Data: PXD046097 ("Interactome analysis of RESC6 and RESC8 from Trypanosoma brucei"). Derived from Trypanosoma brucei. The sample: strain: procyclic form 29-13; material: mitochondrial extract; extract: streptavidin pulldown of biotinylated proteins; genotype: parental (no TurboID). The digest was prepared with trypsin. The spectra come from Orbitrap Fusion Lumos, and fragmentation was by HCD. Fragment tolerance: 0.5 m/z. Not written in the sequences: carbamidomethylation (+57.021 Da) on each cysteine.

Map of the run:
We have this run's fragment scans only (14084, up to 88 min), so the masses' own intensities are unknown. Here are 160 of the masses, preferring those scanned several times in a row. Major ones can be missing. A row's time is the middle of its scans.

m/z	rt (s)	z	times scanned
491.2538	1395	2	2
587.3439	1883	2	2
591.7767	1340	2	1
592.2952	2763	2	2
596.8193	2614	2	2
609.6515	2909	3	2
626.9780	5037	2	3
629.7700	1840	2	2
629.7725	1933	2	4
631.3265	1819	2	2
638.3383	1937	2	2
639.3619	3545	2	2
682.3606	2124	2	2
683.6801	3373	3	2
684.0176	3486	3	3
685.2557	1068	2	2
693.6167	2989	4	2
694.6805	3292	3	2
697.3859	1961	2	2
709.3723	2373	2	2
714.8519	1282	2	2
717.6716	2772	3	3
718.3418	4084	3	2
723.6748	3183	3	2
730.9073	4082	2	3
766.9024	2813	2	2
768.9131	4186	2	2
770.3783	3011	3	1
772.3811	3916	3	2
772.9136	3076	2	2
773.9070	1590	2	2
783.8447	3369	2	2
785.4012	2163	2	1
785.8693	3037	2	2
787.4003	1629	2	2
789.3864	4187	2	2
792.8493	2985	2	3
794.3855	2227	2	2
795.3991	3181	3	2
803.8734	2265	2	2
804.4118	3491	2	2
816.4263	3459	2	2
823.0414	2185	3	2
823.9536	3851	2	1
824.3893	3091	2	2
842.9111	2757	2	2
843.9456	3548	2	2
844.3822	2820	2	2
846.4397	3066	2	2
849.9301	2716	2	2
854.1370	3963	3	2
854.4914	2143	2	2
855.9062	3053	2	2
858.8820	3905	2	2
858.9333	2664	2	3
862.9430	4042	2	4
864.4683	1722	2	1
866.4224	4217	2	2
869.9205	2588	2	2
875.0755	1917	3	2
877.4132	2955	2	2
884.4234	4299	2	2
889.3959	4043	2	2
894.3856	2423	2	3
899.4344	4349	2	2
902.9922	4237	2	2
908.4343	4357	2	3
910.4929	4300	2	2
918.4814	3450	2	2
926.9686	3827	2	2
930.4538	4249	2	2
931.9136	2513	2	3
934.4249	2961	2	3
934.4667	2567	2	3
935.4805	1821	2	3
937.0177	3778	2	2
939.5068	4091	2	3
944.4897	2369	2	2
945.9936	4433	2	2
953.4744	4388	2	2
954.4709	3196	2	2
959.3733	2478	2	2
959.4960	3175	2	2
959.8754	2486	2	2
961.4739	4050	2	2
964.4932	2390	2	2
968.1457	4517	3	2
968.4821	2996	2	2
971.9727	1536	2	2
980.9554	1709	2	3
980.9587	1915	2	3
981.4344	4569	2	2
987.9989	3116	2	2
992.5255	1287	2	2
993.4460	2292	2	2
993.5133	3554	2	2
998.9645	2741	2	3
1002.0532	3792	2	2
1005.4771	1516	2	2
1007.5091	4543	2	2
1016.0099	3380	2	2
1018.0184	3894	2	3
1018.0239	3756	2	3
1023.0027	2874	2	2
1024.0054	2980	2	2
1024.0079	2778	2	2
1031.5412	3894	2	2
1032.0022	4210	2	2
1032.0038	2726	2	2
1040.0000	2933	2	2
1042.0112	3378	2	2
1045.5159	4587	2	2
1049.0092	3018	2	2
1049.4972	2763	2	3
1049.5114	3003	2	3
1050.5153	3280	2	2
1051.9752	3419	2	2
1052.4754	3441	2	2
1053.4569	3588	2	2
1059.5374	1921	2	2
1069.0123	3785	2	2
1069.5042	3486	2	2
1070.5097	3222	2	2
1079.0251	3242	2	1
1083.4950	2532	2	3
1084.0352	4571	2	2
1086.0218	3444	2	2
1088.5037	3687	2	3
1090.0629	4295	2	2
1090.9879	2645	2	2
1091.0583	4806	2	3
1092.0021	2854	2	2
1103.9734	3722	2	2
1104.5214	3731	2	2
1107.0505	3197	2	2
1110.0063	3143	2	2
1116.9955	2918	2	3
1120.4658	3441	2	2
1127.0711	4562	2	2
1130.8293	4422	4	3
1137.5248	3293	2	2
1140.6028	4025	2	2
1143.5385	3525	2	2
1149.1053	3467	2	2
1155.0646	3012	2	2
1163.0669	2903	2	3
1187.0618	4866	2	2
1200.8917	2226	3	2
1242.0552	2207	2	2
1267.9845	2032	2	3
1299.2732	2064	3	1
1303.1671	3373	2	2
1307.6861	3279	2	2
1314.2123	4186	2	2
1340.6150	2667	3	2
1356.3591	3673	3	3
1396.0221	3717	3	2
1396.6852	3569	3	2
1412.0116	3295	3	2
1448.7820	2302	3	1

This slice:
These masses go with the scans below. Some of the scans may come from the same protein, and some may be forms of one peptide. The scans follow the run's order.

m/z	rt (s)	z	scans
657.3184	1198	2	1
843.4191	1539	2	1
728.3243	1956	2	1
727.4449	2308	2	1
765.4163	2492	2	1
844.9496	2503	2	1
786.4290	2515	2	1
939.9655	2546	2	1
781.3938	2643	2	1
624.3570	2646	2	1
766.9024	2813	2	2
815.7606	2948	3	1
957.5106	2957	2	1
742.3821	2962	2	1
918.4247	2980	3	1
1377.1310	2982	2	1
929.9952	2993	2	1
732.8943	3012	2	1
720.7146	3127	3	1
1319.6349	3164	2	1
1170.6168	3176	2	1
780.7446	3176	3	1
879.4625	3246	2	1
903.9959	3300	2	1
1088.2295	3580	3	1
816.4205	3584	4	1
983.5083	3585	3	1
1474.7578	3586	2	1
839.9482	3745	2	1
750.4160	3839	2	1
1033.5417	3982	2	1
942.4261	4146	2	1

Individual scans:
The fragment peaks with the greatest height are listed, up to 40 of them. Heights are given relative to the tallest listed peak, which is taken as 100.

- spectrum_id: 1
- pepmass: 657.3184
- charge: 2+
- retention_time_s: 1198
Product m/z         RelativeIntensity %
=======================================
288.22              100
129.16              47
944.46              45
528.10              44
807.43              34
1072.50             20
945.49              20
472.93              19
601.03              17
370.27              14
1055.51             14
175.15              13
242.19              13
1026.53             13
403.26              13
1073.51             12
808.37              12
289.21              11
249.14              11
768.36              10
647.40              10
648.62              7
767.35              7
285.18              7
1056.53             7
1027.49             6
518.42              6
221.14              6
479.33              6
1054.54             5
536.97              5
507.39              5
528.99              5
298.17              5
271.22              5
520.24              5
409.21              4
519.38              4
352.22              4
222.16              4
Proposed peptide: LKQHCEDDLR, 0.99
From: 69 kDa paraflagellar rod protein (PFRA, P22225)
Matched peaks: 288.22: y(2) | 944.46: y(7) | 807.43: y(6) | 1072.50: y(8) | 945.49: y(7) M+1 | 472.93: y(7)++ | 601.03: y(9)++ | 370.27: b(3) | 1055.51: y(8)-NH3 | 175.15: y(1) | 242.19: b(2) | 1026.53: b(8) | 403.26: y(3) | 1073.51: y(8) M+1 | 808.37: y(6) M+1 | 768.36: a(6) | 647.40: y(5) | 1056.53: y(8)-NH3 M+1 | 1027.49: b(8) M+1 | 518.42: y(4) | 479.33: a(4) | 1054.54: y(8)-H2O | 536.97: y(8)++ | 507.39: b(4) | 271.22: y(2)-NH3 | 352.22: b(3)-H2O

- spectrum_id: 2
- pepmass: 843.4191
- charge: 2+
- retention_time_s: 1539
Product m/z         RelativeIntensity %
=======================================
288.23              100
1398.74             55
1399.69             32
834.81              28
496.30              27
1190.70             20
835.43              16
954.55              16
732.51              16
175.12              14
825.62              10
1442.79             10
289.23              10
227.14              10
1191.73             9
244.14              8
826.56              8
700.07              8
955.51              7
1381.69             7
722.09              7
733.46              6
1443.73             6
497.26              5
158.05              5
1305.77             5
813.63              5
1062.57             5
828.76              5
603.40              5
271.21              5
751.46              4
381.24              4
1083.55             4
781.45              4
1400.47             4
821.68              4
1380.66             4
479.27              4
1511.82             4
Proposed peptide: SRHDKTNDELSDLR, 0.99
From: 69 kDa paraflagellar rod protein (PFRA, P22225)
Matched peaks: 288.23: y(2) | 1398.74: b(12) | 1399.69: b(12) M+1 | 834.81: precursor-H2O++ | 496.30: b(4) | 1190.70: y(10) | 954.55: b(8) | 732.51: y(6) | 175.12: y(1) | 1442.79: y(12) | 227.14: b(2)-NH3 | 1191.73: y(10) M+1 | 244.14: b(2) | 700.07: b(12)++ | 955.51: b(8) M+1 | 1381.69: b(12)-NH3 | 722.09: y(12)++ | 733.46: y(6) M+1 | 1443.73: y(12) M+1 | 497.26: b(4) M+1 | 1305.77: y(11) | 1062.57: y(9) | 603.40: y(5) | 271.21: y(2)-NH3 | 381.24: b(3) | 1083.55: b(9) | 1380.66: b(12)-H2O | 479.27: b(4)-NH3 | 1511.82: b(13)

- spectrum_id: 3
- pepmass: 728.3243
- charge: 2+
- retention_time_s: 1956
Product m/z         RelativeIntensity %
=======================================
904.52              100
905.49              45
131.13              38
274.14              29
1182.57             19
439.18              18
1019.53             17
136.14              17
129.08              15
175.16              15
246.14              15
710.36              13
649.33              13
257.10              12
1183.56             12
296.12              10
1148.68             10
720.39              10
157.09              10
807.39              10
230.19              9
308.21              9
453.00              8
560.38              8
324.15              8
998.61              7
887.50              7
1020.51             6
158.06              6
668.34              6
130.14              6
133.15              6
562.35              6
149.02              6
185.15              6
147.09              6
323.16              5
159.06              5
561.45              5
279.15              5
Proposed peptide: LCYDPSASQCVR, 0.99
From: Glyceraldehyde-3-phosphate dehydrogenase, putative (Tb09.211.1370, Q38E18)
Matched peaks: 904.52: y(8) | 905.49: y(8) M+1 | 274.14: b(2) or y(2) | 1182.57: y(10) | 1019.53: y(9) | 136.14: Y immonium | 175.16: y(1) | 246.14: a(2) | 649.33: b(5) or y(5) | 257.10: b(2)-NH3 or y(2)-NH3 | 1183.56: y(10) M+1 | 720.39: y(6) | 157.09: y(1)-H2O | 807.39: y(7) or b(7) | 453.00: y(8)++ | 887.50: y(8)-NH3 | 1020.51: y(9) M+1 | 562.35: y(4)

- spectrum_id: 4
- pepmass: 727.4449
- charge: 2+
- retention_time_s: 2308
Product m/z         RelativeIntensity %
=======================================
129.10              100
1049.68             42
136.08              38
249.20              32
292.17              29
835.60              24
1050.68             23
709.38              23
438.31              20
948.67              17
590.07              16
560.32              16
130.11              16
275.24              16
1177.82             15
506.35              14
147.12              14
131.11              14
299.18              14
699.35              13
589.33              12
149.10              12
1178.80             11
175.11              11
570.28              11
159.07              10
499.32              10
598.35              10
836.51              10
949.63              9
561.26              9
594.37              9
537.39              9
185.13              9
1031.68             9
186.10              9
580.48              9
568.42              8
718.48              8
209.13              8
Proposed peptide: LYKTLGQLVYKK, 0.99
From: 69 kDa paraflagellar rod protein (PFRA, P22225)
Matched peaks: 129.10: y(1)-H2O | 1049.68: y(9) | 136.08: Y immonium | 249.20: a(2) | 835.60: y(7) | 1050.68: y(9) M+1 | 438.31: y(3) | 948.67: y(8) | 275.24: y(2) | 1177.82: y(10) | 506.35: b(4) | 147.12: y(1) | 589.33: y(10)++ | 1178.80: y(10) M+1 | 836.51: y(7) M+1 | 949.63: y(8) M+1 | 537.39: y(4) | 1031.68: y(9)-H2O | 718.48: precursor-H2O++

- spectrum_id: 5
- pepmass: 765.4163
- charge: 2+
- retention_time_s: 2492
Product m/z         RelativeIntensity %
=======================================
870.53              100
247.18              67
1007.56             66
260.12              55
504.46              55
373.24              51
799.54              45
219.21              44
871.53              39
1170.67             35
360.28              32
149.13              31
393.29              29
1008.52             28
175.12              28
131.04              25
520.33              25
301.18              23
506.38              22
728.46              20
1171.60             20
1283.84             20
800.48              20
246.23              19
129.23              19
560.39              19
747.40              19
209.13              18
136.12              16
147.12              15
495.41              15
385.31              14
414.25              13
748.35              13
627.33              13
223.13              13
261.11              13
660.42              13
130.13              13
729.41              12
Proposed peptide: FVLYHAATNQPLR, 0.99
From: EF-hand domain-containing protein (Tb11.01.1210, Q383Y5)
Matched peaks: 870.53: y(8) | 247.18: b(2) | 1007.56: y(9) | 504.46: y(9)++ | 799.54: y(7) | 219.21: a(2) | 871.53: y(8) M+1 | 1170.67: y(10) | 360.28: b(3) | 1008.52: y(9) M+1 | 175.12: y(1) | 728.46: y(6) | 1171.60: y(10) M+1 | 1283.84: y(11) | 800.48: y(7) M+1 | 136.12: Y immonium | 385.31: y(3) | 627.33: y(5) | 660.42: b(5) | 729.41: y(6) M+1

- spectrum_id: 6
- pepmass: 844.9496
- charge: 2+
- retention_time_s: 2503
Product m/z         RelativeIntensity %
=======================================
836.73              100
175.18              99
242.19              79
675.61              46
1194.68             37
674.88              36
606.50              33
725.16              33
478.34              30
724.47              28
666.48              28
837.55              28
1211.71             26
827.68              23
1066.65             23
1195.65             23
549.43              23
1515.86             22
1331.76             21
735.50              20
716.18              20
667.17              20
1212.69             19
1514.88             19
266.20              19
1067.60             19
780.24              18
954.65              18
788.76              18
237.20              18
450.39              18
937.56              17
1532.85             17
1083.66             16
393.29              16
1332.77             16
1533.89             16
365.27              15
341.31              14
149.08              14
Proposed peptide: LQVHQEYLEAFRR, 0.99
From: 69 kDa paraflagellar rod protein (PFRA, P22225)
Matched peaks: 175.18: y(1) | 242.19: b(2) | 1194.68: b(10)-NH3 or y(9)-NH3 | 674.88: y(10)++ | 606.50: b(5) or y(9)++ | 478.34: y(3) or b(4) | 724.47: y(11)++ | 1211.71: y(9) or b(10) | 1066.65: y(8)-NH3 | 549.43: y(4) | 1515.86: b(12) M+1 | 1331.76: y(10)-NH3 | 735.50: b(6) | 1514.88: b(12) | 1067.60: y(8)-NH3 M+1 | 954.65: y(7) | 788.76: y(12)++ | 450.39: a(4) | 937.56: y(7)-NH3 | 1083.66: y(8) | 1332.77: y(10)-NH3 M+1 | 341.31: b(3)

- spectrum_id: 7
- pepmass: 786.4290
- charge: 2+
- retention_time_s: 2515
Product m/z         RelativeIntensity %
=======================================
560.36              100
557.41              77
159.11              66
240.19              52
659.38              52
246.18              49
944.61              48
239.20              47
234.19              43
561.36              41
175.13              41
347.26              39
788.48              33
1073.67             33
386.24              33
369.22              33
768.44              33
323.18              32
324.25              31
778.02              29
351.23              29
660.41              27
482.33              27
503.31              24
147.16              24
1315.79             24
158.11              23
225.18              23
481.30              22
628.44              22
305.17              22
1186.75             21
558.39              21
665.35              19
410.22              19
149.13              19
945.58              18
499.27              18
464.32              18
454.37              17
Proposed peptide: QKELEGVCAPILSK, 0.99
From: Heat shock 70 kDa protein 4 (P11145)
Matched peaks: 557.41: y(5) | 240.19: b(2)-NH3 | 944.61: y(9) | 239.20: b(2)-H2O | 234.19: y(2) | 347.26: y(3) | 788.48: y(7) | 1073.67: y(10) | 386.24: b(3) | 369.22: b(3)-NH3 | 482.33: b(4)-NH3 | 147.16: y(1) | 1315.79: y(12) | 481.30: b(4)-H2O | 628.44: y(6) or b(5) | 1186.75: y(11) | 558.39: y(5) M+1 | 945.58: y(9) M+1 | 499.27: b(4)

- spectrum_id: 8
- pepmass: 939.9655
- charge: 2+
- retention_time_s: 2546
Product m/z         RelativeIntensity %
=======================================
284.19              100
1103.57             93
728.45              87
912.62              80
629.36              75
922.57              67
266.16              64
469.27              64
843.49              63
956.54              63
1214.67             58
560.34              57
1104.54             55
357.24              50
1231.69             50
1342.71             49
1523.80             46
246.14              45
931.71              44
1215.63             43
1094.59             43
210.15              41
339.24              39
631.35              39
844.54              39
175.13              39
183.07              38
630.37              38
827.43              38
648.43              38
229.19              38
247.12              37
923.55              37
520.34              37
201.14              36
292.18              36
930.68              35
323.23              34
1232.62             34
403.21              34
Proposed peptide: KVEYQQFLDVCGQHK, 0.99
From: 69 kDa paraflagellar rod protein (PFRA, P22225)
Matched peaks: 284.19: y(2) | 1103.57: y(9) | 728.45: y(6) | 629.36: y(5) | 266.16: y(2)-H2O | 469.27: y(4) | 843.49: y(7) | 956.54: y(8) | 1104.54: y(9) M+1 | 357.24: b(3) | 1231.69: y(10) | 210.15: b(2)-H2O | 339.24: b(3)-H2O | 631.35: b(5)-NH3 | 844.54: y(7) M+1 | 630.37: y(5) M+1 | 648.43: b(5) | 520.34: b(4) | 930.68: precursor-H2O++ | 1232.62: y(10) M+1

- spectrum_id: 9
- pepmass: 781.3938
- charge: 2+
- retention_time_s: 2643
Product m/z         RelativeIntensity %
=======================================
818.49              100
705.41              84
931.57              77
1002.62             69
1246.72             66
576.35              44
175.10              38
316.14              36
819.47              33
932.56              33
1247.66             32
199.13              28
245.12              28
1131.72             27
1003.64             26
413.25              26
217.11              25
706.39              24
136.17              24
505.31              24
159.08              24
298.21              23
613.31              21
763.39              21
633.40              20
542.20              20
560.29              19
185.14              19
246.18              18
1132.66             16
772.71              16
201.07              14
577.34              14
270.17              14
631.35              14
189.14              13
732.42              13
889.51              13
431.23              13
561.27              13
Proposed peptide: ESVDEALIEASKDR, 0.99
From: Glyceraldehyde-3-phosphate dehydrogenase, putative (Tb09.211.1370, Q38E18)
Matched peaks: 818.49: y(7) | 705.41: y(6) | 931.57: y(8) | 1002.62: y(9) | 1246.72: y(11) | 576.35: y(5) | 175.10: y(1) | 316.14: b(3) | 819.47: y(7) M+1 | 932.56: y(8) M+1 | 1247.66: y(11) M+1 | 199.13: b(2)-H2O | 1131.72: y(10) | 1003.64: y(9) M+1 | 413.25: b(4)-H2O | 217.11: b(2) | 706.39: y(6) M+1 | 505.31: y(4) | 298.21: b(3)-H2O | 613.31: b(6)-H2O | 542.20: b(5)-H2O | 560.29: b(5) | 1132.66: y(10) M+1 | 772.71: precursor-H2O++ | 577.34: y(5) M+1 | 631.35: b(6) | 189.14: a(2) | 431.23: b(4)

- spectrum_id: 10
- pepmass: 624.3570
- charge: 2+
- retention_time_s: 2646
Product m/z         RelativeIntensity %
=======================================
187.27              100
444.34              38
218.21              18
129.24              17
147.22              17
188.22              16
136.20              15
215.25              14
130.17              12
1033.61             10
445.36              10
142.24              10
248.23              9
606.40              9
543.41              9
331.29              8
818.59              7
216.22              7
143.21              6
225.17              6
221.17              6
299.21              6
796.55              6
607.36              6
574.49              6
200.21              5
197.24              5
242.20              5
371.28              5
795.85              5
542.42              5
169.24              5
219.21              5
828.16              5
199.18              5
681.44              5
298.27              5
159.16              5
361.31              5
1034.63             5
Proposed peptide: ITGSAFQVPVTK, 0.99
From: Glyceraldehyde-3-phosphate dehydrogenase, putative (Tb09.211.1370, Q38E18)
Matched peaks: 187.27: a(2) | 444.34: y(4) | 129.24: y(1)-H2O | 147.22: y(1) | 215.25: b(2) | 1033.61: y(10) | 248.23: y(2) | 543.41: y(5) | 331.29: a(4) | 818.59: y(7) | 197.24: b(2)-H2O | 1034.63: y(10) M+1

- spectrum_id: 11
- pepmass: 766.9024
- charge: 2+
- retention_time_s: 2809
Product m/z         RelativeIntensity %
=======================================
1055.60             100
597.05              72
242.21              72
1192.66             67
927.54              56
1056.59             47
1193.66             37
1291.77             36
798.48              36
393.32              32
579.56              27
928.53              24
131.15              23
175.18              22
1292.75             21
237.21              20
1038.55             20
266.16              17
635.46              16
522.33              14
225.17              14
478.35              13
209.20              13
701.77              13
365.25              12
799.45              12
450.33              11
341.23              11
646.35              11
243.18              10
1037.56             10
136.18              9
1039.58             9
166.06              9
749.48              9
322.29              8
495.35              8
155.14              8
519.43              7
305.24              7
Against scan 6, this peptide measures about 156.09 Da lighter. Recurring here: scan 6's b(2), b(3) and y(1). Shifted by that mass, divided by the ion's charge: that scan's y(4) to 393.32 (y(3) here), y(7) to 798.48 (y(6) here), y(8) to 927.54 (y(7) here), y(10)++ to 597.05 (y(9)++ here), y(11)++ to 646.35 (y(10)++ here).
Proposed peptide: LQVHQEYLEAFR, 0.99
From: 69 kDa paraflagellar rod protein (PFRA, P22225)
Matched peaks: 1055.60: y(8) | 597.05: y(9)++ | 242.21: b(2) | 1192.66: y(9) | 927.54: y(7) | 1056.59: y(8) M+1 | 1193.66: y(9) M+1 | 1291.77: y(10) | 798.48: y(6) | 393.32: y(3) | 928.53: y(7) M+1 | 175.18: y(1) | 1292.75: y(10) M+1 | 1038.55: y(8)-NH3 | 635.46: y(5) | 522.33: y(4) | 225.17: b(2)-NH3 | 478.35: b(4) | 799.45: y(6) M+1 | 450.33: a(4) | 341.23: b(3) | 646.35: y(10)++ | 1037.56: y(8)-H2O | 136.18: Y immonium | 1039.58: y(8)-NH3 M+1 | 322.29: y(2) | 519.43: y(8)-H2O++ | 305.24: y(2)-NH3

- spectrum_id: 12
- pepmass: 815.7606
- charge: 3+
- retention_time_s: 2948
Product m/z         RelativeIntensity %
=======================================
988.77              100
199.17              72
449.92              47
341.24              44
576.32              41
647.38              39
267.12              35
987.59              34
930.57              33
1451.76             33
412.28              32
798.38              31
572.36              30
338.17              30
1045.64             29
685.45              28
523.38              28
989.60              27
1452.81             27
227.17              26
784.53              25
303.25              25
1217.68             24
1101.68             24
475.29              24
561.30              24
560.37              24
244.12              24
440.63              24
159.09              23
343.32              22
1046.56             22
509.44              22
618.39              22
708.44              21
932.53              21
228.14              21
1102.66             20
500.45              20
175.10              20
Proposed peptide: IINEPTAAAIAYGLDKADEGKER, 0.90
From: Heat shock 70 kDa protein 4 (P11145)
Matched peaks: 988.77: y(19)++ | 199.17: a(2) | 341.24: b(3) | 1451.76: y(13) | 1452.81: y(13) M+1 | 227.17: b(2) | 1217.68: y(11) | 618.39: y(5) | 932.53: y(8) | 175.10: y(1)

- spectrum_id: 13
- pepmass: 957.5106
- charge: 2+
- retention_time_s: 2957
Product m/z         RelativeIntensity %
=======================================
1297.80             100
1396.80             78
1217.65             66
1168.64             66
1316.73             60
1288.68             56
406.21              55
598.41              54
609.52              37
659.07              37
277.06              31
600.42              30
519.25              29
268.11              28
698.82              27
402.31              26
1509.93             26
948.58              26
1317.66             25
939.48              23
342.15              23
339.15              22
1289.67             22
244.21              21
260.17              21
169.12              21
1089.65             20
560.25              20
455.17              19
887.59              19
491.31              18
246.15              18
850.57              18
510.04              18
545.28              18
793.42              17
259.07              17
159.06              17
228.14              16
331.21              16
Proposed peptide: RSQLDASEMAQVPVAALK, 0.99
From: 69 kDa paraflagellar rod protein (PFRA, P22225)
Matched peaks: 1217.65: b(11) | 1316.73: b(12) | 598.41: y(6) | 609.52: b(11)++ | 659.07: b(12)++ | 600.42: b(5) | 402.31: y(4) | 948.58: precursor-H2O++ | 1317.66: b(12) M+1 | 244.21: b(2) | 260.17: y(2) | 1089.65: b(10) | 887.59: b(8) | 510.04: b(9)++ | 545.28: b(10)++ | 331.21: y(3)

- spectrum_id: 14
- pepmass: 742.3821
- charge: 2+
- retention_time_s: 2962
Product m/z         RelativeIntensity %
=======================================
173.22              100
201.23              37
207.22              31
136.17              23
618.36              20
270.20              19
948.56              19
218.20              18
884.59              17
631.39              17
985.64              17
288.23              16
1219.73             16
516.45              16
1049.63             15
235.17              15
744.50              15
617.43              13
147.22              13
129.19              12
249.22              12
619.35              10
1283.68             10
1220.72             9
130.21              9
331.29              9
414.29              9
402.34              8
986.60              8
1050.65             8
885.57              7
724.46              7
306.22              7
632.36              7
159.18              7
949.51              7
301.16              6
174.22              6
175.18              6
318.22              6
Proposed peptide: TVSFTGM(ox)IDNAIAK, 0.99
From: 69 kDa paraflagellar rod protein (PFRA, P22225)
Matched peaks: 173.22: a(2) | 201.23: b(2) | 270.20: b(3)-H2O | 948.56: y(9) | 218.20: y(2) | 631.39: y(6) | 288.23: b(3) | 516.45: y(5) | 1049.63: y(10) | 744.50: y(7) | 147.22: y(1) | 129.19: y(1)-H2O | 1283.68: y(12) | 331.29: y(3) | 402.34: y(4) | 1050.65: y(10) M+1 | 632.36: y(6) M+1 | 949.51: y(9) M+1

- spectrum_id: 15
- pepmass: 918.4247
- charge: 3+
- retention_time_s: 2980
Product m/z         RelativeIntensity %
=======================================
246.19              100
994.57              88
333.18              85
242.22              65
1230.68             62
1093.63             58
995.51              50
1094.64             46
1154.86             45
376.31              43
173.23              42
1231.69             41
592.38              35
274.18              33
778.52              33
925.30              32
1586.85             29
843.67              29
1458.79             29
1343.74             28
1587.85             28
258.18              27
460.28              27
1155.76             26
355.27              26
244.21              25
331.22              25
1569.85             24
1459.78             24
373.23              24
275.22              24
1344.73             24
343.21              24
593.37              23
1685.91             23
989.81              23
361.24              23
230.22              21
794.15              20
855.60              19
Proposed peptide: TACLSNEEYVQDLHVSEWSETQK, 0.99
From: 69 kDa paraflagellar rod protein (PFRA, P22225)
Matched peaks: 994.57: y(8) | 333.18: b(3) | 1230.68: y(10) | 1093.63: y(9) | 995.51: y(8) M+1 | 1094.64: y(9) M+1 | 1154.86: y(19)++ | 376.31: y(3) | 173.23: b(2) | 1231.69: y(10) M+1 | 592.38: y(5) | 778.52: y(6) | 925.30: y(15)++ | 1586.85: y(13) | 843.67: y(14)++ | 1458.79: y(12) | 1343.74: y(11) | 1587.85: y(13) M+1 | 258.18: y(2)-NH3 or b(5)-H2O++ | 1569.85: y(13)-NH3 | 1459.78: y(12) M+1 | 275.22: y(2) | 1344.73: y(11) M+1 | 1685.91: y(14) | 989.81: y(16)++ | 794.15: y(13)++

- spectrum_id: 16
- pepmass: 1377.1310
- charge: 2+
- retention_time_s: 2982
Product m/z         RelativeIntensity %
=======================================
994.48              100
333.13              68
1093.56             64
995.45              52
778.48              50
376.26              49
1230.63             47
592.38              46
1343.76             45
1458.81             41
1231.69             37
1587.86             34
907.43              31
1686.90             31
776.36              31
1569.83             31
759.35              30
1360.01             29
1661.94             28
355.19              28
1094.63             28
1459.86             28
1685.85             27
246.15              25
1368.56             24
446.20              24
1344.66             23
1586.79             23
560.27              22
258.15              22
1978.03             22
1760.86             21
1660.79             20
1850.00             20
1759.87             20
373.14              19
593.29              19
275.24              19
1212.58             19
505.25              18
The same neutral mass as scan 15, at another charge and at about the same time. Recurring here: that scan's y(6), y(8), y(9), y(10), y(11), y(12), y(13) and y(14).
Proposed peptide: TACLSNEEYVQDLHVSEWSETQK, 0.99
From: 69 kDa paraflagellar rod protein (PFRA, P22225)
Matched peaks: 994.48: y(8) | 333.13: b(3) | 1093.56: y(9) | 995.45: y(8) M+1 | 778.48: y(6) | 376.26: y(3) | 1230.63: y(10) | 592.38: y(5) | 1343.76: y(11) | 1458.81: y(12) | 1231.69: y(10) M+1 | 907.43: y(7) | 1686.90: y(14) M+1 | 776.36: b(7) | 759.35: b(7)-NH3 | 1094.63: y(9) M+1 | 1459.86: y(12) M+1 | 1685.85: y(14) | 446.20: b(4) | 1344.66: y(11) M+1 | 1586.79: y(13) | 258.15: y(2)-NH3 | 1978.03: y(16) | 1760.86: b(15) M+1 | 1660.79: b(14) | 1759.87: b(15) | 593.29: y(5) M+1 | 275.24: y(2) | 1212.58: y(10)-H2O | 505.25: y(4) or a(5)

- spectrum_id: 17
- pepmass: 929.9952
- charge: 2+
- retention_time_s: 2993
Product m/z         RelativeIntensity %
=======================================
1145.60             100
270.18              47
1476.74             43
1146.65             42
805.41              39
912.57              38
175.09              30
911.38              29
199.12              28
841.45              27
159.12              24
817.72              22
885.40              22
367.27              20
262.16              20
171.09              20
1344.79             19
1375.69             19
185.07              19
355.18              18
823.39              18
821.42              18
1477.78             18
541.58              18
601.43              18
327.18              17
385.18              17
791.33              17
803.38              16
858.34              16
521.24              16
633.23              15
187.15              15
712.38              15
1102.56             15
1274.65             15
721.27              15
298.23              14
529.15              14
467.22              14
Proposed peptide: VVAITTEPDAELVSATSR, 0.99
From: glutamine--fructose-6-phosphate transaminase (isomerizing) (Tb07.10C21.470, Q582H1)
Matched peaks: 1145.60: y(11) | 270.18: b(3) | 1476.74: y(14) | 1146.65: y(11) M+1 | 175.09: y(1) | 199.12: b(2) | 262.16: y(2) | 171.09: a(2) | 1375.69: y(13) | 1477.78: y(14) M+1 | 521.24: y(5) | 1274.65: y(12) | 467.22: y(9)++

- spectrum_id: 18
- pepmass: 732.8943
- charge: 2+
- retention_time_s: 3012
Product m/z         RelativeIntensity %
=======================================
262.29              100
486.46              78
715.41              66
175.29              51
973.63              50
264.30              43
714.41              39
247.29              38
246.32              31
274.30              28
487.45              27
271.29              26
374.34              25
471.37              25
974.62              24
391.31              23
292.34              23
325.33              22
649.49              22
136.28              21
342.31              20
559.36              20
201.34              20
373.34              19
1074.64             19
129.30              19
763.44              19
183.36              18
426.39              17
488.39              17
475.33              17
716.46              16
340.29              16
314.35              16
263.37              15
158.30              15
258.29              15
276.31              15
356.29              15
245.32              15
Proposed peptide: QYVTPLNYPLEK, 0.99
From: Dynein light chain (Tb10.70.2520, Q38BD2)
Matched peaks: 486.46: y(4) | 973.63: y(8) | 264.30: a(2) | 274.30: b(2)-H2O | 487.45: y(4) M+1 | 374.34: b(3)-NH3 | 974.62: y(8) M+1 | 391.31: b(3) | 292.34: b(2) | 649.49: y(5) | 136.28: Y immonium | 373.34: b(3)-H2O | 1074.64: y(9) | 129.30: y(1)-H2O | 763.44: y(6) | 475.33: b(4)-NH3 | 258.29: y(2)-H2O | 276.31: y(2)

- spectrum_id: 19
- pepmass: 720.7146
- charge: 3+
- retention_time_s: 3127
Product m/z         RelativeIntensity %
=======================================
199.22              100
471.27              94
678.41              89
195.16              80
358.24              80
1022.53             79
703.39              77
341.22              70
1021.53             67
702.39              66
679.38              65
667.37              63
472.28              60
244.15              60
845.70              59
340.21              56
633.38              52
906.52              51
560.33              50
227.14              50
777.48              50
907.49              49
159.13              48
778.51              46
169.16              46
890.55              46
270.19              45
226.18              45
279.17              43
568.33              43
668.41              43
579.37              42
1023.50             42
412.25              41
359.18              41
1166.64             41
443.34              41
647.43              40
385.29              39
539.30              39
Proposed peptide: IINEPTAAAIAYGLDKADEGK, 0.35
From: Heat shock 70 kDa protein 4 (P11145), if the peptide is right
Matched peaks: 199.22: a(2) | 341.22: b(3) | 227.14: b(2) | 1166.64: y(11) | 647.43: y(6)

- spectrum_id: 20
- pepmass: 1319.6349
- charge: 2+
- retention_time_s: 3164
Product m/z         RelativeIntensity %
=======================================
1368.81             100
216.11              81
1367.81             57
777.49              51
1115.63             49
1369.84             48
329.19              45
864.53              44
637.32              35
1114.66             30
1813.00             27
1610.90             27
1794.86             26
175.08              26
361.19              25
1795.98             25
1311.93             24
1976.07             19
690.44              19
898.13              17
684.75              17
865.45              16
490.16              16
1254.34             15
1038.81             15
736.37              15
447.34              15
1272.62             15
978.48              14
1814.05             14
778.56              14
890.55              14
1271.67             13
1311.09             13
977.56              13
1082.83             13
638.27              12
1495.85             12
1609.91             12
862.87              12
Proposed peptide: SQIFSTYSDNQPGVHIQVFEGER, 0.99
From: Heat shock 70 kDa protein 4 (P11145)
Matched peaks: 1368.81: b(12) | 216.11: b(2) | 1367.81: y(12) | 1115.63: a(10) | 1369.84: b(12) M+1 | 329.19: b(3) | 864.53: y(7) | 637.32: y(5) | 1114.66: y(9) | 1794.86: y(16)-NH3 | 175.08: y(1) | 361.19: y(3) | 1795.98: y(16)-NH3 M+1 | 684.75: y(12)++ | 865.45: y(7) M+1 | 490.16: y(4) | 1038.81: y(18)++ | 736.37: y(6) | 1271.67: b(11) | 977.56: y(8) | 638.27: y(5) M+1 | 1495.85: y(13) | 1609.91: y(14) | 862.87: y(15)++

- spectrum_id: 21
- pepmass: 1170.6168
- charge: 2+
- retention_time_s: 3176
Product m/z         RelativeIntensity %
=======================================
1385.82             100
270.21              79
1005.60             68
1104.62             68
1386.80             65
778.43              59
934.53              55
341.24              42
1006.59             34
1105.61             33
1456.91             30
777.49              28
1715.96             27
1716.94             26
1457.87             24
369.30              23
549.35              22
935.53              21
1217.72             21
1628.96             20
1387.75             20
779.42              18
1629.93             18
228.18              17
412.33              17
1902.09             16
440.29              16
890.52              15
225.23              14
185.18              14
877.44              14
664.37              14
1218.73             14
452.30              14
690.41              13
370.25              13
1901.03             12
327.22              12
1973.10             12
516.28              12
Proposed peptide: GVLVAGQSGDAPAIVAGVNDSDLSK, 0.99
From: Glyceraldehyde-3-phosphate dehydrogenase, putative (Tb09.211.1370, Q38E18)
Matched peaks: 1385.82: y(14) | 270.21: b(3) | 1005.60: y(10) | 1104.62: y(11) | 1386.80: y(14) M+1 | 778.43: y(7) | 934.53: y(9) | 341.24: a(4) | 1006.59: y(10) M+1 | 1105.61: y(11) M+1 | 1456.91: y(15) | 777.49: y(16)-H2O++ | 1715.96: y(18) | 1716.94: y(18) M+1 | 1457.87: y(15) M+1 | 369.30: b(4) | 549.35: y(5) | 935.53: y(9) M+1 | 1217.72: y(12) | 1628.96: y(17) | 779.42: y(7) M+1 | 1629.93: y(17) M+1 | 412.33: a(5) | 1902.09: y(20) M+1 | 440.29: b(5) | 877.44: y(8) | 664.37: y(6) | 1901.03: y(20)

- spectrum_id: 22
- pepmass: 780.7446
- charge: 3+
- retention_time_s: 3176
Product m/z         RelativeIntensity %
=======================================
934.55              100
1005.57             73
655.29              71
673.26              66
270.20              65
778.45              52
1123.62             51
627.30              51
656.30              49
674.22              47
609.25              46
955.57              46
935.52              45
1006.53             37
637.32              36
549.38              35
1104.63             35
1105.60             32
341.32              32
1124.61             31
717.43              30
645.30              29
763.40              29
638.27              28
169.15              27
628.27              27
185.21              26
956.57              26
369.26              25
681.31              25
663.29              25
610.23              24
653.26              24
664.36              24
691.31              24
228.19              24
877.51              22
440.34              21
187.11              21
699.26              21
The same neutral mass as scan 21, in a different charge state and at about the same time. The peaks in common include that scan's b(5), y(5), y(6), y(7), y(8), y(9), y(10) and y(11).
Proposed peptide: GVLVAGQSGDAPAIVAGVNDSDLSK, 0.99
From: Glyceraldehyde-3-phosphate dehydrogenase, putative (Tb09.211.1370, Q38E18)
Matched peaks: 934.55: y(9) | 1005.57: y(10) | 270.20: b(3) | 778.45: y(7) | 1123.62: b(13) | 609.25: y(12)++ | 955.57: b(11) | 935.52: y(9) M+1 | 1006.53: y(10) M+1 | 549.38: y(5) | 1104.63: y(11) | 1124.61: b(13) M+1 | 645.30: y(13)++ | 185.21: b(4)++ | 956.57: b(11) M+1 | 369.26: b(4) | 664.36: y(6) | 877.51: y(8) | 440.34: b(5)

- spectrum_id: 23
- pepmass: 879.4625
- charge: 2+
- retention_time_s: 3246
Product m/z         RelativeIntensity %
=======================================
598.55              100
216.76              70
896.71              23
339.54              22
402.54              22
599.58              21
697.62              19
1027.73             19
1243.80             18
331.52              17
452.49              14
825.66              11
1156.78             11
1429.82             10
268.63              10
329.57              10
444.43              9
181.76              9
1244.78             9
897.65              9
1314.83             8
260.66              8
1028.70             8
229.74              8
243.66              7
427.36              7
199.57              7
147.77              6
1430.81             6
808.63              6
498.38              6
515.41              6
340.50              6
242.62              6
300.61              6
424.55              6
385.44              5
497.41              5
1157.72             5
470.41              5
Against scan 13, the neutral mass is about 156.10 Da lighter. Shared peaks include that scan's y(3), y(4) and y(6). Moved by the same mass: scan 13's b(5) to 444.43 (b(4) here).
Proposed peptide: SQLDASEMAQVPVAALK, 0.99
From: 69 kDa paraflagellar rod protein (PFRA, P22225)
Matched peaks: 598.55: y(6) | 896.71: y(9) | 402.54: y(4) | 599.58: y(6) M+1 | 697.62: y(7) | 1027.73: y(10) | 1243.80: y(12) | 331.52: y(3) | 825.66: y(8) | 1156.78: y(11) | 1429.82: y(14) | 444.43: b(4) | 1244.78: y(12) M+1 | 897.65: y(9) M+1 | 1314.83: y(13) | 1028.70: y(10) M+1 | 427.36: b(4)-NH3 | 1430.81: y(14) M+1 | 808.63: y(8)-NH3 | 498.38: b(5)-NH3 | 515.41: b(5) | 385.44: y(4)-NH3 | 497.41: b(5)-H2O | 1157.72: y(11) M+1

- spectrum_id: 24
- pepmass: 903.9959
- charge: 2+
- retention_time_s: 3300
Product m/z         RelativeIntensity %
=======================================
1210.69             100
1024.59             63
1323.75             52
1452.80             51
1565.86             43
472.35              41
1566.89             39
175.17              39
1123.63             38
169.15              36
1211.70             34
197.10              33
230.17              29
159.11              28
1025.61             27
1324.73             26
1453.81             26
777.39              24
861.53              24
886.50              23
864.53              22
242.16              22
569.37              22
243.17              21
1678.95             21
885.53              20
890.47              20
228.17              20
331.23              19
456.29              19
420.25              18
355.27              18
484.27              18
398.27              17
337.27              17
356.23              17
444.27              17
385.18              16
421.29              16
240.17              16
Proposed peptide: KLLELSVYNCDLALR, 0.99
From: 69 kDa paraflagellar rod protein (PFRA, P22225)
Matched peaks: 1210.69: y(10) | 1024.59: y(8) | 1323.75: y(11) | 1452.80: y(12) | 1565.86: y(13) | 472.35: y(4) | 1566.89: y(13) M+1 | 175.17: y(1) | 1123.63: y(9) | 1211.70: y(10) M+1 | 1025.61: y(8) M+1 | 1324.73: y(11) M+1 | 1453.81: y(12) M+1 | 861.53: y(7) | 242.16: b(2) | 569.37: y(5)-H2O | 1678.95: y(14) | 456.29: a(4) | 355.27: b(3) | 484.27: b(4) | 337.27: b(3)-H2O

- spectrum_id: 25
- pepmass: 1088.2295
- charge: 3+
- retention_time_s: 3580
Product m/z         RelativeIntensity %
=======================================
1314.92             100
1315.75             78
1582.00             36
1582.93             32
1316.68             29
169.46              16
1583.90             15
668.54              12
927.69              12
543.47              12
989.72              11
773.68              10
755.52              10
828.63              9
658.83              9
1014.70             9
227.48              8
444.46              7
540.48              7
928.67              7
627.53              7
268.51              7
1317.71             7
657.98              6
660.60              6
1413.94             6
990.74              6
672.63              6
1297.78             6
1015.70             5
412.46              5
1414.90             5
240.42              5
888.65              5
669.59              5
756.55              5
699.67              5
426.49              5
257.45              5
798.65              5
Proposed peptide: (ac)-SGKEVEGVVSPADQQQPAVPEVTDITLEAAR, 0.90
From: 69 kDa paraflagellar rod protein (PFRA, P22225)
Matched peaks: 1314.92: y(12) | 1315.75: y(12) M+1 | 1582.00: y(15) | 1582.93: y(15) M+1 | 927.69: b(9) | 543.47: b(5) | 989.72: y(9) | 773.68: y(7) | 755.52: y(7)-H2O | 828.63: b(8) | 1014.70: b(10) | 444.46: b(4) | 928.67: b(9) M+1 | 657.98: y(12)++ | 660.60: y(6) | 1413.94: y(13) | 990.74: y(9) M+1 | 672.63: b(6) | 1297.78: b(13) | 1015.70: b(10) M+1 | 1414.90: y(13) M+1 | 888.65: y(8) | 756.55: y(7)-H2O M+1 | 426.49: b(4)-H2O

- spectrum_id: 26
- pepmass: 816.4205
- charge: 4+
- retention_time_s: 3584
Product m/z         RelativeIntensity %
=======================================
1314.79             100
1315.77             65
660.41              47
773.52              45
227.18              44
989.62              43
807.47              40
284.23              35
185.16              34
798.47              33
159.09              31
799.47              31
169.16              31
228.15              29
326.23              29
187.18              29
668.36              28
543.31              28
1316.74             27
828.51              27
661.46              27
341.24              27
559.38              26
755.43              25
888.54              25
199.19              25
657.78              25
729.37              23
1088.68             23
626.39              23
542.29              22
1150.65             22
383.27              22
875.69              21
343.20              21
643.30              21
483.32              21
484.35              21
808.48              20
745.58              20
The same neutral mass as scan 25, in a different charge state and at about the same time. The peaks in common include scan 25's b(5), b(8), y(6), y(7), y(8), y(9) and y(12).
Proposed peptide: (ac)-SGKEVEGVVSPADQQQPAVPEVTDITLEAAR, 0.90
From: 69 kDa paraflagellar rod protein (PFRA, P22225)
Matched peaks: 1314.79: y(12) | 1315.77: y(12) M+1 | 660.41: y(6) | 773.52: y(7) | 989.62: y(9) | 159.09: a(2) | 169.16: b(2)-H2O | 187.18: b(2) | 543.31: b(5) | 828.51: b(8) | 559.38: y(5) | 755.43: y(7)-H2O | 888.54: y(8) | 729.37: b(7) | 1088.68: y(10) | 542.29: y(5)-NH3

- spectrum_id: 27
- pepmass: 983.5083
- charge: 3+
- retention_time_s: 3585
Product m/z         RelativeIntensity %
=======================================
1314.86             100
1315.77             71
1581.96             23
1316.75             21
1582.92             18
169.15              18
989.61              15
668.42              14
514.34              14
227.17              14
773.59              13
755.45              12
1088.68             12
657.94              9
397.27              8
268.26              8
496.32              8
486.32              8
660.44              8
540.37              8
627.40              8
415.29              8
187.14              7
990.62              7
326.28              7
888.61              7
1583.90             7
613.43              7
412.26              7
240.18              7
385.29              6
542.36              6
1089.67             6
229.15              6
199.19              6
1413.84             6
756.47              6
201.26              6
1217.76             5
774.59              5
Relative to scan 26, the neutral mass is about 314.15 Da lighter. Recurring here: scan 26's y(6), y(7), y(8), y(9), y(10) and y(12). Shifted by that mass: scan 26's b(7) to 415.29 (b(4) here), b(8) to 514.34 (b(5) here).
Proposed peptide: EVEGVVSPADQQQPAVPEVTDITLEAAR, 0.90
From: 69 kDa paraflagellar rod protein (PFRA, P22225)
Matched peaks: 1314.86: y(12) | 1315.77: y(12) M+1 | 1581.96: y(15) | 1582.92: y(15) M+1 | 989.61: y(9) | 514.34: b(5) | 773.59: y(7) | 755.45: y(7)-H2O | 1088.68: y(10) | 657.94: y(12)++ | 397.27: b(4)-H2O | 496.32: b(5)-H2O | 660.44: y(6) | 415.29: b(4) | 990.62: y(9) M+1 | 888.61: y(8) | 613.43: b(6) | 542.36: y(5)-NH3 | 1089.67: y(10) M+1 | 1413.84: y(13) | 201.26: a(2) | 1217.76: y(11) | 774.59: y(7) M+1

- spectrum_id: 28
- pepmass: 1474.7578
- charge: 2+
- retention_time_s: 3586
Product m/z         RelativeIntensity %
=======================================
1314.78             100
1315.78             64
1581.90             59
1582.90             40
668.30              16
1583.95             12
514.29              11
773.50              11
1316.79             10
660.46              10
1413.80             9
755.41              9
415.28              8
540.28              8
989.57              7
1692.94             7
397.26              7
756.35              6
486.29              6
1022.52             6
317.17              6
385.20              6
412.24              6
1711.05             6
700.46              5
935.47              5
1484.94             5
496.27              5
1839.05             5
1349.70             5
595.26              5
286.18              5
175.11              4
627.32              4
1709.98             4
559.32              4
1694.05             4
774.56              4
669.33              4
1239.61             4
Same neutral mass as scan 27, in a different charge state and at about the same time. Recurring here: scan 27's b(4), b(5), y(6), y(7), y(9), y(12), y(13) and y(15).
Proposed peptide: EVEGVVSPADQQQPAVPEVTDITLEAAR, 0.99
From: 69 kDa paraflagellar rod protein (PFRA, P22225)
Matched peaks: 1314.78: y(12) | 1315.78: y(12) M+1 | 1581.90: y(15) | 1582.90: y(15) M+1 | 514.29: b(5) | 773.50: y(7) | 660.46: y(6) | 1413.80: y(13) | 755.41: y(7)-H2O | 415.28: b(4) | 989.57: y(9) | 1692.94: y(16)-NH3 | 397.26: b(4)-H2O | 486.29: a(5) | 317.17: y(3) | 1711.05: y(16) M+1 | 700.46: b(7) | 1484.94: y(14) | 496.27: b(5)-H2O | 1349.70: b(13)-H2O | 595.26: b(6)-H2O | 175.11: y(1) | 1709.98: y(16) | 559.32: y(5) | 1694.05: y(16)-NH3 M+1 | 774.56: y(7) M+1 | 1239.61: b(12)

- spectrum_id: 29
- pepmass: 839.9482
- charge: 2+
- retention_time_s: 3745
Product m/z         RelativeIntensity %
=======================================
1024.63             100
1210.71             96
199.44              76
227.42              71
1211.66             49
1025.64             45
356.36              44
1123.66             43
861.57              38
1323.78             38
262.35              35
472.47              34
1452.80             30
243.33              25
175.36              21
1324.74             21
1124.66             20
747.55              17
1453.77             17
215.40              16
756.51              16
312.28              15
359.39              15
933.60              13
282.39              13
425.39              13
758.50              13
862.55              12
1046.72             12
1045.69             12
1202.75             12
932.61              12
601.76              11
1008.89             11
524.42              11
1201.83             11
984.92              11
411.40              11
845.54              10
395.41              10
Relative to scan 24, this peptide measures about 128.10 Da lighter. Recurring here: scan 24's y(1), y(4), y(7), y(8), y(9), y(10), y(11) and y(12). Moved by the same mass: scan 24's b(3) to 227.42 (b(2) here), b(4) to 356.36 (b(3) here).
Proposed peptide: LLELSVYNCDLALR, 0.99
From: 69 kDa paraflagellar rod protein (PFRA, P22225)
Matched peaks: 1024.63: y(8) | 1210.71: y(10) | 199.44: a(2) | 227.42: b(2) | 1211.66: y(10) M+1 | 1025.64: y(8) M+1 | 356.36: b(3) | 1123.66: y(9) | 861.57: y(7) | 1323.78: y(11) | 472.47: y(4) | 1452.80: y(12) | 175.36: y(1) | 1324.74: y(11) M+1 | 1124.66: y(9) M+1 | 747.55: y(6) | 1453.77: y(12) M+1 | 359.39: y(3) | 862.55: y(7) M+1 | 932.61: b(8)

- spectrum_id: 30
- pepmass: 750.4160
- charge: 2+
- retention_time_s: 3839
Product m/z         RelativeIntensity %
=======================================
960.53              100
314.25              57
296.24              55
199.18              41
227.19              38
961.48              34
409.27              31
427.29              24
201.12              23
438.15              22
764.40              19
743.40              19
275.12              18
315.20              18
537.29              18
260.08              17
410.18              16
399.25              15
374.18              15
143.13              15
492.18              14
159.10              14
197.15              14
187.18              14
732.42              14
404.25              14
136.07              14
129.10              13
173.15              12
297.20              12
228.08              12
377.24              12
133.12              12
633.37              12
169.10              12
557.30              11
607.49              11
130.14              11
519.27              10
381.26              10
Proposed peptide: LISLIPVMNDADAK, 0.99
From: Glyceraldehyde-3-phosphate dehydrogenase, putative (Tb09.211.1370, Q38E18)
Matched peaks: 960.53: y(9) | 314.25: b(3) | 296.24: b(3)-H2O | 199.18: a(2) | 227.19: b(2) | 961.48: y(9) M+1 | 409.27: b(4)-H2O | 427.29: b(4) | 201.12: y(2)-NH3 | 764.40: y(7) | 537.29: y(10)++ | 399.25: a(4) | 404.25: y(4) | 129.10: y(1)-H2O | 633.37: y(6) | 519.27: y(5)

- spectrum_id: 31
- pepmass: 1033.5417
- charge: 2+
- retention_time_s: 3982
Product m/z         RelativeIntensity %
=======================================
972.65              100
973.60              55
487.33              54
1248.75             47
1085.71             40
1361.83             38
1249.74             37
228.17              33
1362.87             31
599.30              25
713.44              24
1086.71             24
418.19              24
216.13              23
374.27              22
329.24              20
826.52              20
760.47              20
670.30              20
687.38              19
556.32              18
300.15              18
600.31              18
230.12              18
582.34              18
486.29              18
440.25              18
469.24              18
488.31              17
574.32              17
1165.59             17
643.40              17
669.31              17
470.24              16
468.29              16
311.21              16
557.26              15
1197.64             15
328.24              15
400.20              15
Proposed peptide: SDNTSSIIYLPDSSVLNIK, 0.90
From: EF-hand domain-containing protein (Tb11.01.1210, Q383Y5)
Matched peaks: 972.65: y(9) | 973.60: y(9) M+1 | 487.33: y(4) | 1248.75: y(11) | 1085.71: y(10) | 1361.83: y(12) | 1249.74: y(11) M+1 | 1362.87: y(12) M+1 | 1086.71: y(10) M+1 | 418.19: b(4) | 374.27: y(3) | 760.47: y(7) | 687.38: b(7)-H2O | 300.15: b(3)-NH3 | 488.31: y(4) M+1 | 574.32: b(6)-H2O | 400.20: b(4)-H2O

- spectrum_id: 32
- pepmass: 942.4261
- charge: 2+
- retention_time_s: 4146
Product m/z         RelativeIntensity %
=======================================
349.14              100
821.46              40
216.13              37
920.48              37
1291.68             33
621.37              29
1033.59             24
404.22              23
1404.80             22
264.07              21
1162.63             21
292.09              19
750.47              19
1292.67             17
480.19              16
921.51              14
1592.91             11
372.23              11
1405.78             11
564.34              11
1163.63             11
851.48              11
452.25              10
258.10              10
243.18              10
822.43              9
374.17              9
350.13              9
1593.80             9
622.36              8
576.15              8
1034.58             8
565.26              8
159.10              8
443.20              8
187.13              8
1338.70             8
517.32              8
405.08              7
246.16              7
Proposed peptide: CMGMLEEIVAEGCSAVK, 0.99
From: 69 kDa paraflagellar rod protein (PFRA, P22225)
Matched peaks: 349.14: b(3) | 821.46: y(8) | 920.48: y(9) | 1291.68: y(12) | 621.37: y(6) | 1033.59: y(10) | 404.22: y(4) | 1404.80: y(13) | 264.07: a(2) | 1162.63: y(11) | 292.09: b(2) | 750.47: y(7) | 1292.67: y(12) M+1 | 480.19: b(4) | 921.51: y(9) M+1 | 1592.91: y(15) | 1405.78: y(13) M+1 | 564.34: y(5) | 1163.63: y(11) M+1 | 851.48: b(7) | 452.25: a(4) | 822.43: y(8) M+1 | 350.13: b(3) M+1 | 1593.80: y(15) M+1 | 622.36: y(6) M+1 | 1034.58: y(10) M+1 | 517.32: y(10)++ | 405.08: y(4) M+1 | 246.16: y(2)

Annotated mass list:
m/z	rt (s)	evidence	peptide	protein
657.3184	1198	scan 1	LKQHCEDDLR	PFRA
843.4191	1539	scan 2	SRHDKTNDELSDLR	PFRA
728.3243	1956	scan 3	LCYDPSASQCVR	Glyceraldehyde-3-phosphate dehydrogenase, putative (Q38E18)
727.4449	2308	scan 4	LYKTLGQLVYKK	PFRA
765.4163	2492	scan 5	FVLYHAATNQPLR	EF-hand domain-containing protein (Q383Y5)
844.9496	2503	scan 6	LQVHQEYLEAFRR	PFRA
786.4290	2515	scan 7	QKELEGVCAPILSK	Heat shock 70 kDa protein 4 (P11145)
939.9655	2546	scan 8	KVEYQQFLDVCGQHK	PFRA
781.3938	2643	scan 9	ESVDEALIEASKDR	Glyceraldehyde-3-phosphate dehydrogenase, putative (Q38E18)
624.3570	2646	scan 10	ITGSAFQVPVTK	Glyceraldehyde-3-phosphate dehydrogenase, putative (Q38E18)
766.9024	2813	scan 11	LQVHQEYLEAFR	PFRA
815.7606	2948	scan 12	IINEPTAAAIAYGLDKADEGKER	Heat shock 70 kDa protein 4 (P11145)
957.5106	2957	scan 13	RSQLDASEMAQVPVAALK	PFRA
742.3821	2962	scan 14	TVSFTGM(ox)IDNAIAK	PFRA
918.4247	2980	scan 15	TACLSNEEYVQDLHVSEWSETQK	PFRA
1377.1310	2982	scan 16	TACLSNEEYVQDLHVSEWSETQK	PFRA
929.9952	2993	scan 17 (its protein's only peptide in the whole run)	VVAITTEPDAELVSATSR	Tb07.10C21.470 (rests on one peptide)
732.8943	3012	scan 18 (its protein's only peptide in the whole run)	QYVTPLNYPLEK	Dynein light chain (Q38BD2) (rests on one peptide)
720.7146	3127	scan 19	IINEPTAAAIAYGLDKADEGK (only a guess)	Heat shock 70 kDa protein 4 (P11145), if the peptide is right
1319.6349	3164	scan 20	SQIFSTYSDNQPGVHIQVFEGER	Heat shock 70 kDa protein 4 (P11145)
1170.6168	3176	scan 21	GVLVAGQSGDAPAIVAGVNDSDLSK	Glyceraldehyde-3-phosphate dehydrogenase, putative (Q38E18)
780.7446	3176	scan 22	GVLVAGQSGDAPAIVAGVNDSDLSK	Glyceraldehyde-3-phosphate dehydrogenase, putative (Q38E18)
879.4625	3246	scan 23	SQLDASEMAQVPVAALK	PFRA
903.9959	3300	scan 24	KLLELSVYNCDLALR	PFRA
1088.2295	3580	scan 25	(ac)-SGKEVEGVVSPADQQQPAVPEVTDITLEAAR	PFRA
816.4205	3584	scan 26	(ac)-SGKEVEGVVSPADQQQPAVPEVTDITLEAAR	PFRA
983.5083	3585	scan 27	EVEGVVSPADQQQPAVPEVTDITLEAAR	PFRA
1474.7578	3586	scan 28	EVEGVVSPADQQQPAVPEVTDITLEAAR	PFRA
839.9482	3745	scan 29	LLELSVYNCDLALR	PFRA
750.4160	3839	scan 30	LISLIPVMNDADAK	Glyceraldehyde-3-phosphate dehydrogenase, putative (Q38E18)
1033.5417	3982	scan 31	SDNTSSIIYLPDSSVLNIK	EF-hand domain-containing protein (Q383Y5)
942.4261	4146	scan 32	CMGMLEEIVAEGCSAVK	PFRA

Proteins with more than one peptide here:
- Scans 1, 2, 4, 6, 8, 11, 13, 14, 15, 16, 23, 24, 25, 26, 27, 28, 29 and 32: 15 peptides of 69 kDa paraflagellar rod protein (PFRA, P22225). These scans cover residues 2-32, 43-65, 143-156, 166-183, 290-299 and 376-461 of its 600 residues.
- Scans 3, 9, 10, 21, 22 and 30: 5 peptides of Glyceraldehyde-3-phosphate dehydrogenase, putative (Tb09.211.1370, Q38E18). These scans cover residues 131-155, 242-253, 270-283, 306-317 and 338-351 of its 355 residues.
- Scans 5 and 31: 2 peptides of EF-hand domain-containing protein (Tb11.01.1210, Q383Y5). These scans cover residues 211-223 and 510-528 of its 552 residues.
- Scans 7, 12 and 20: 3 peptides of Heat shock 70 kDa protein 4 (P11145). These scans cover residues 173-195, 428-450 and 599-612 of its 661 residues. Scan 19 may belong here too.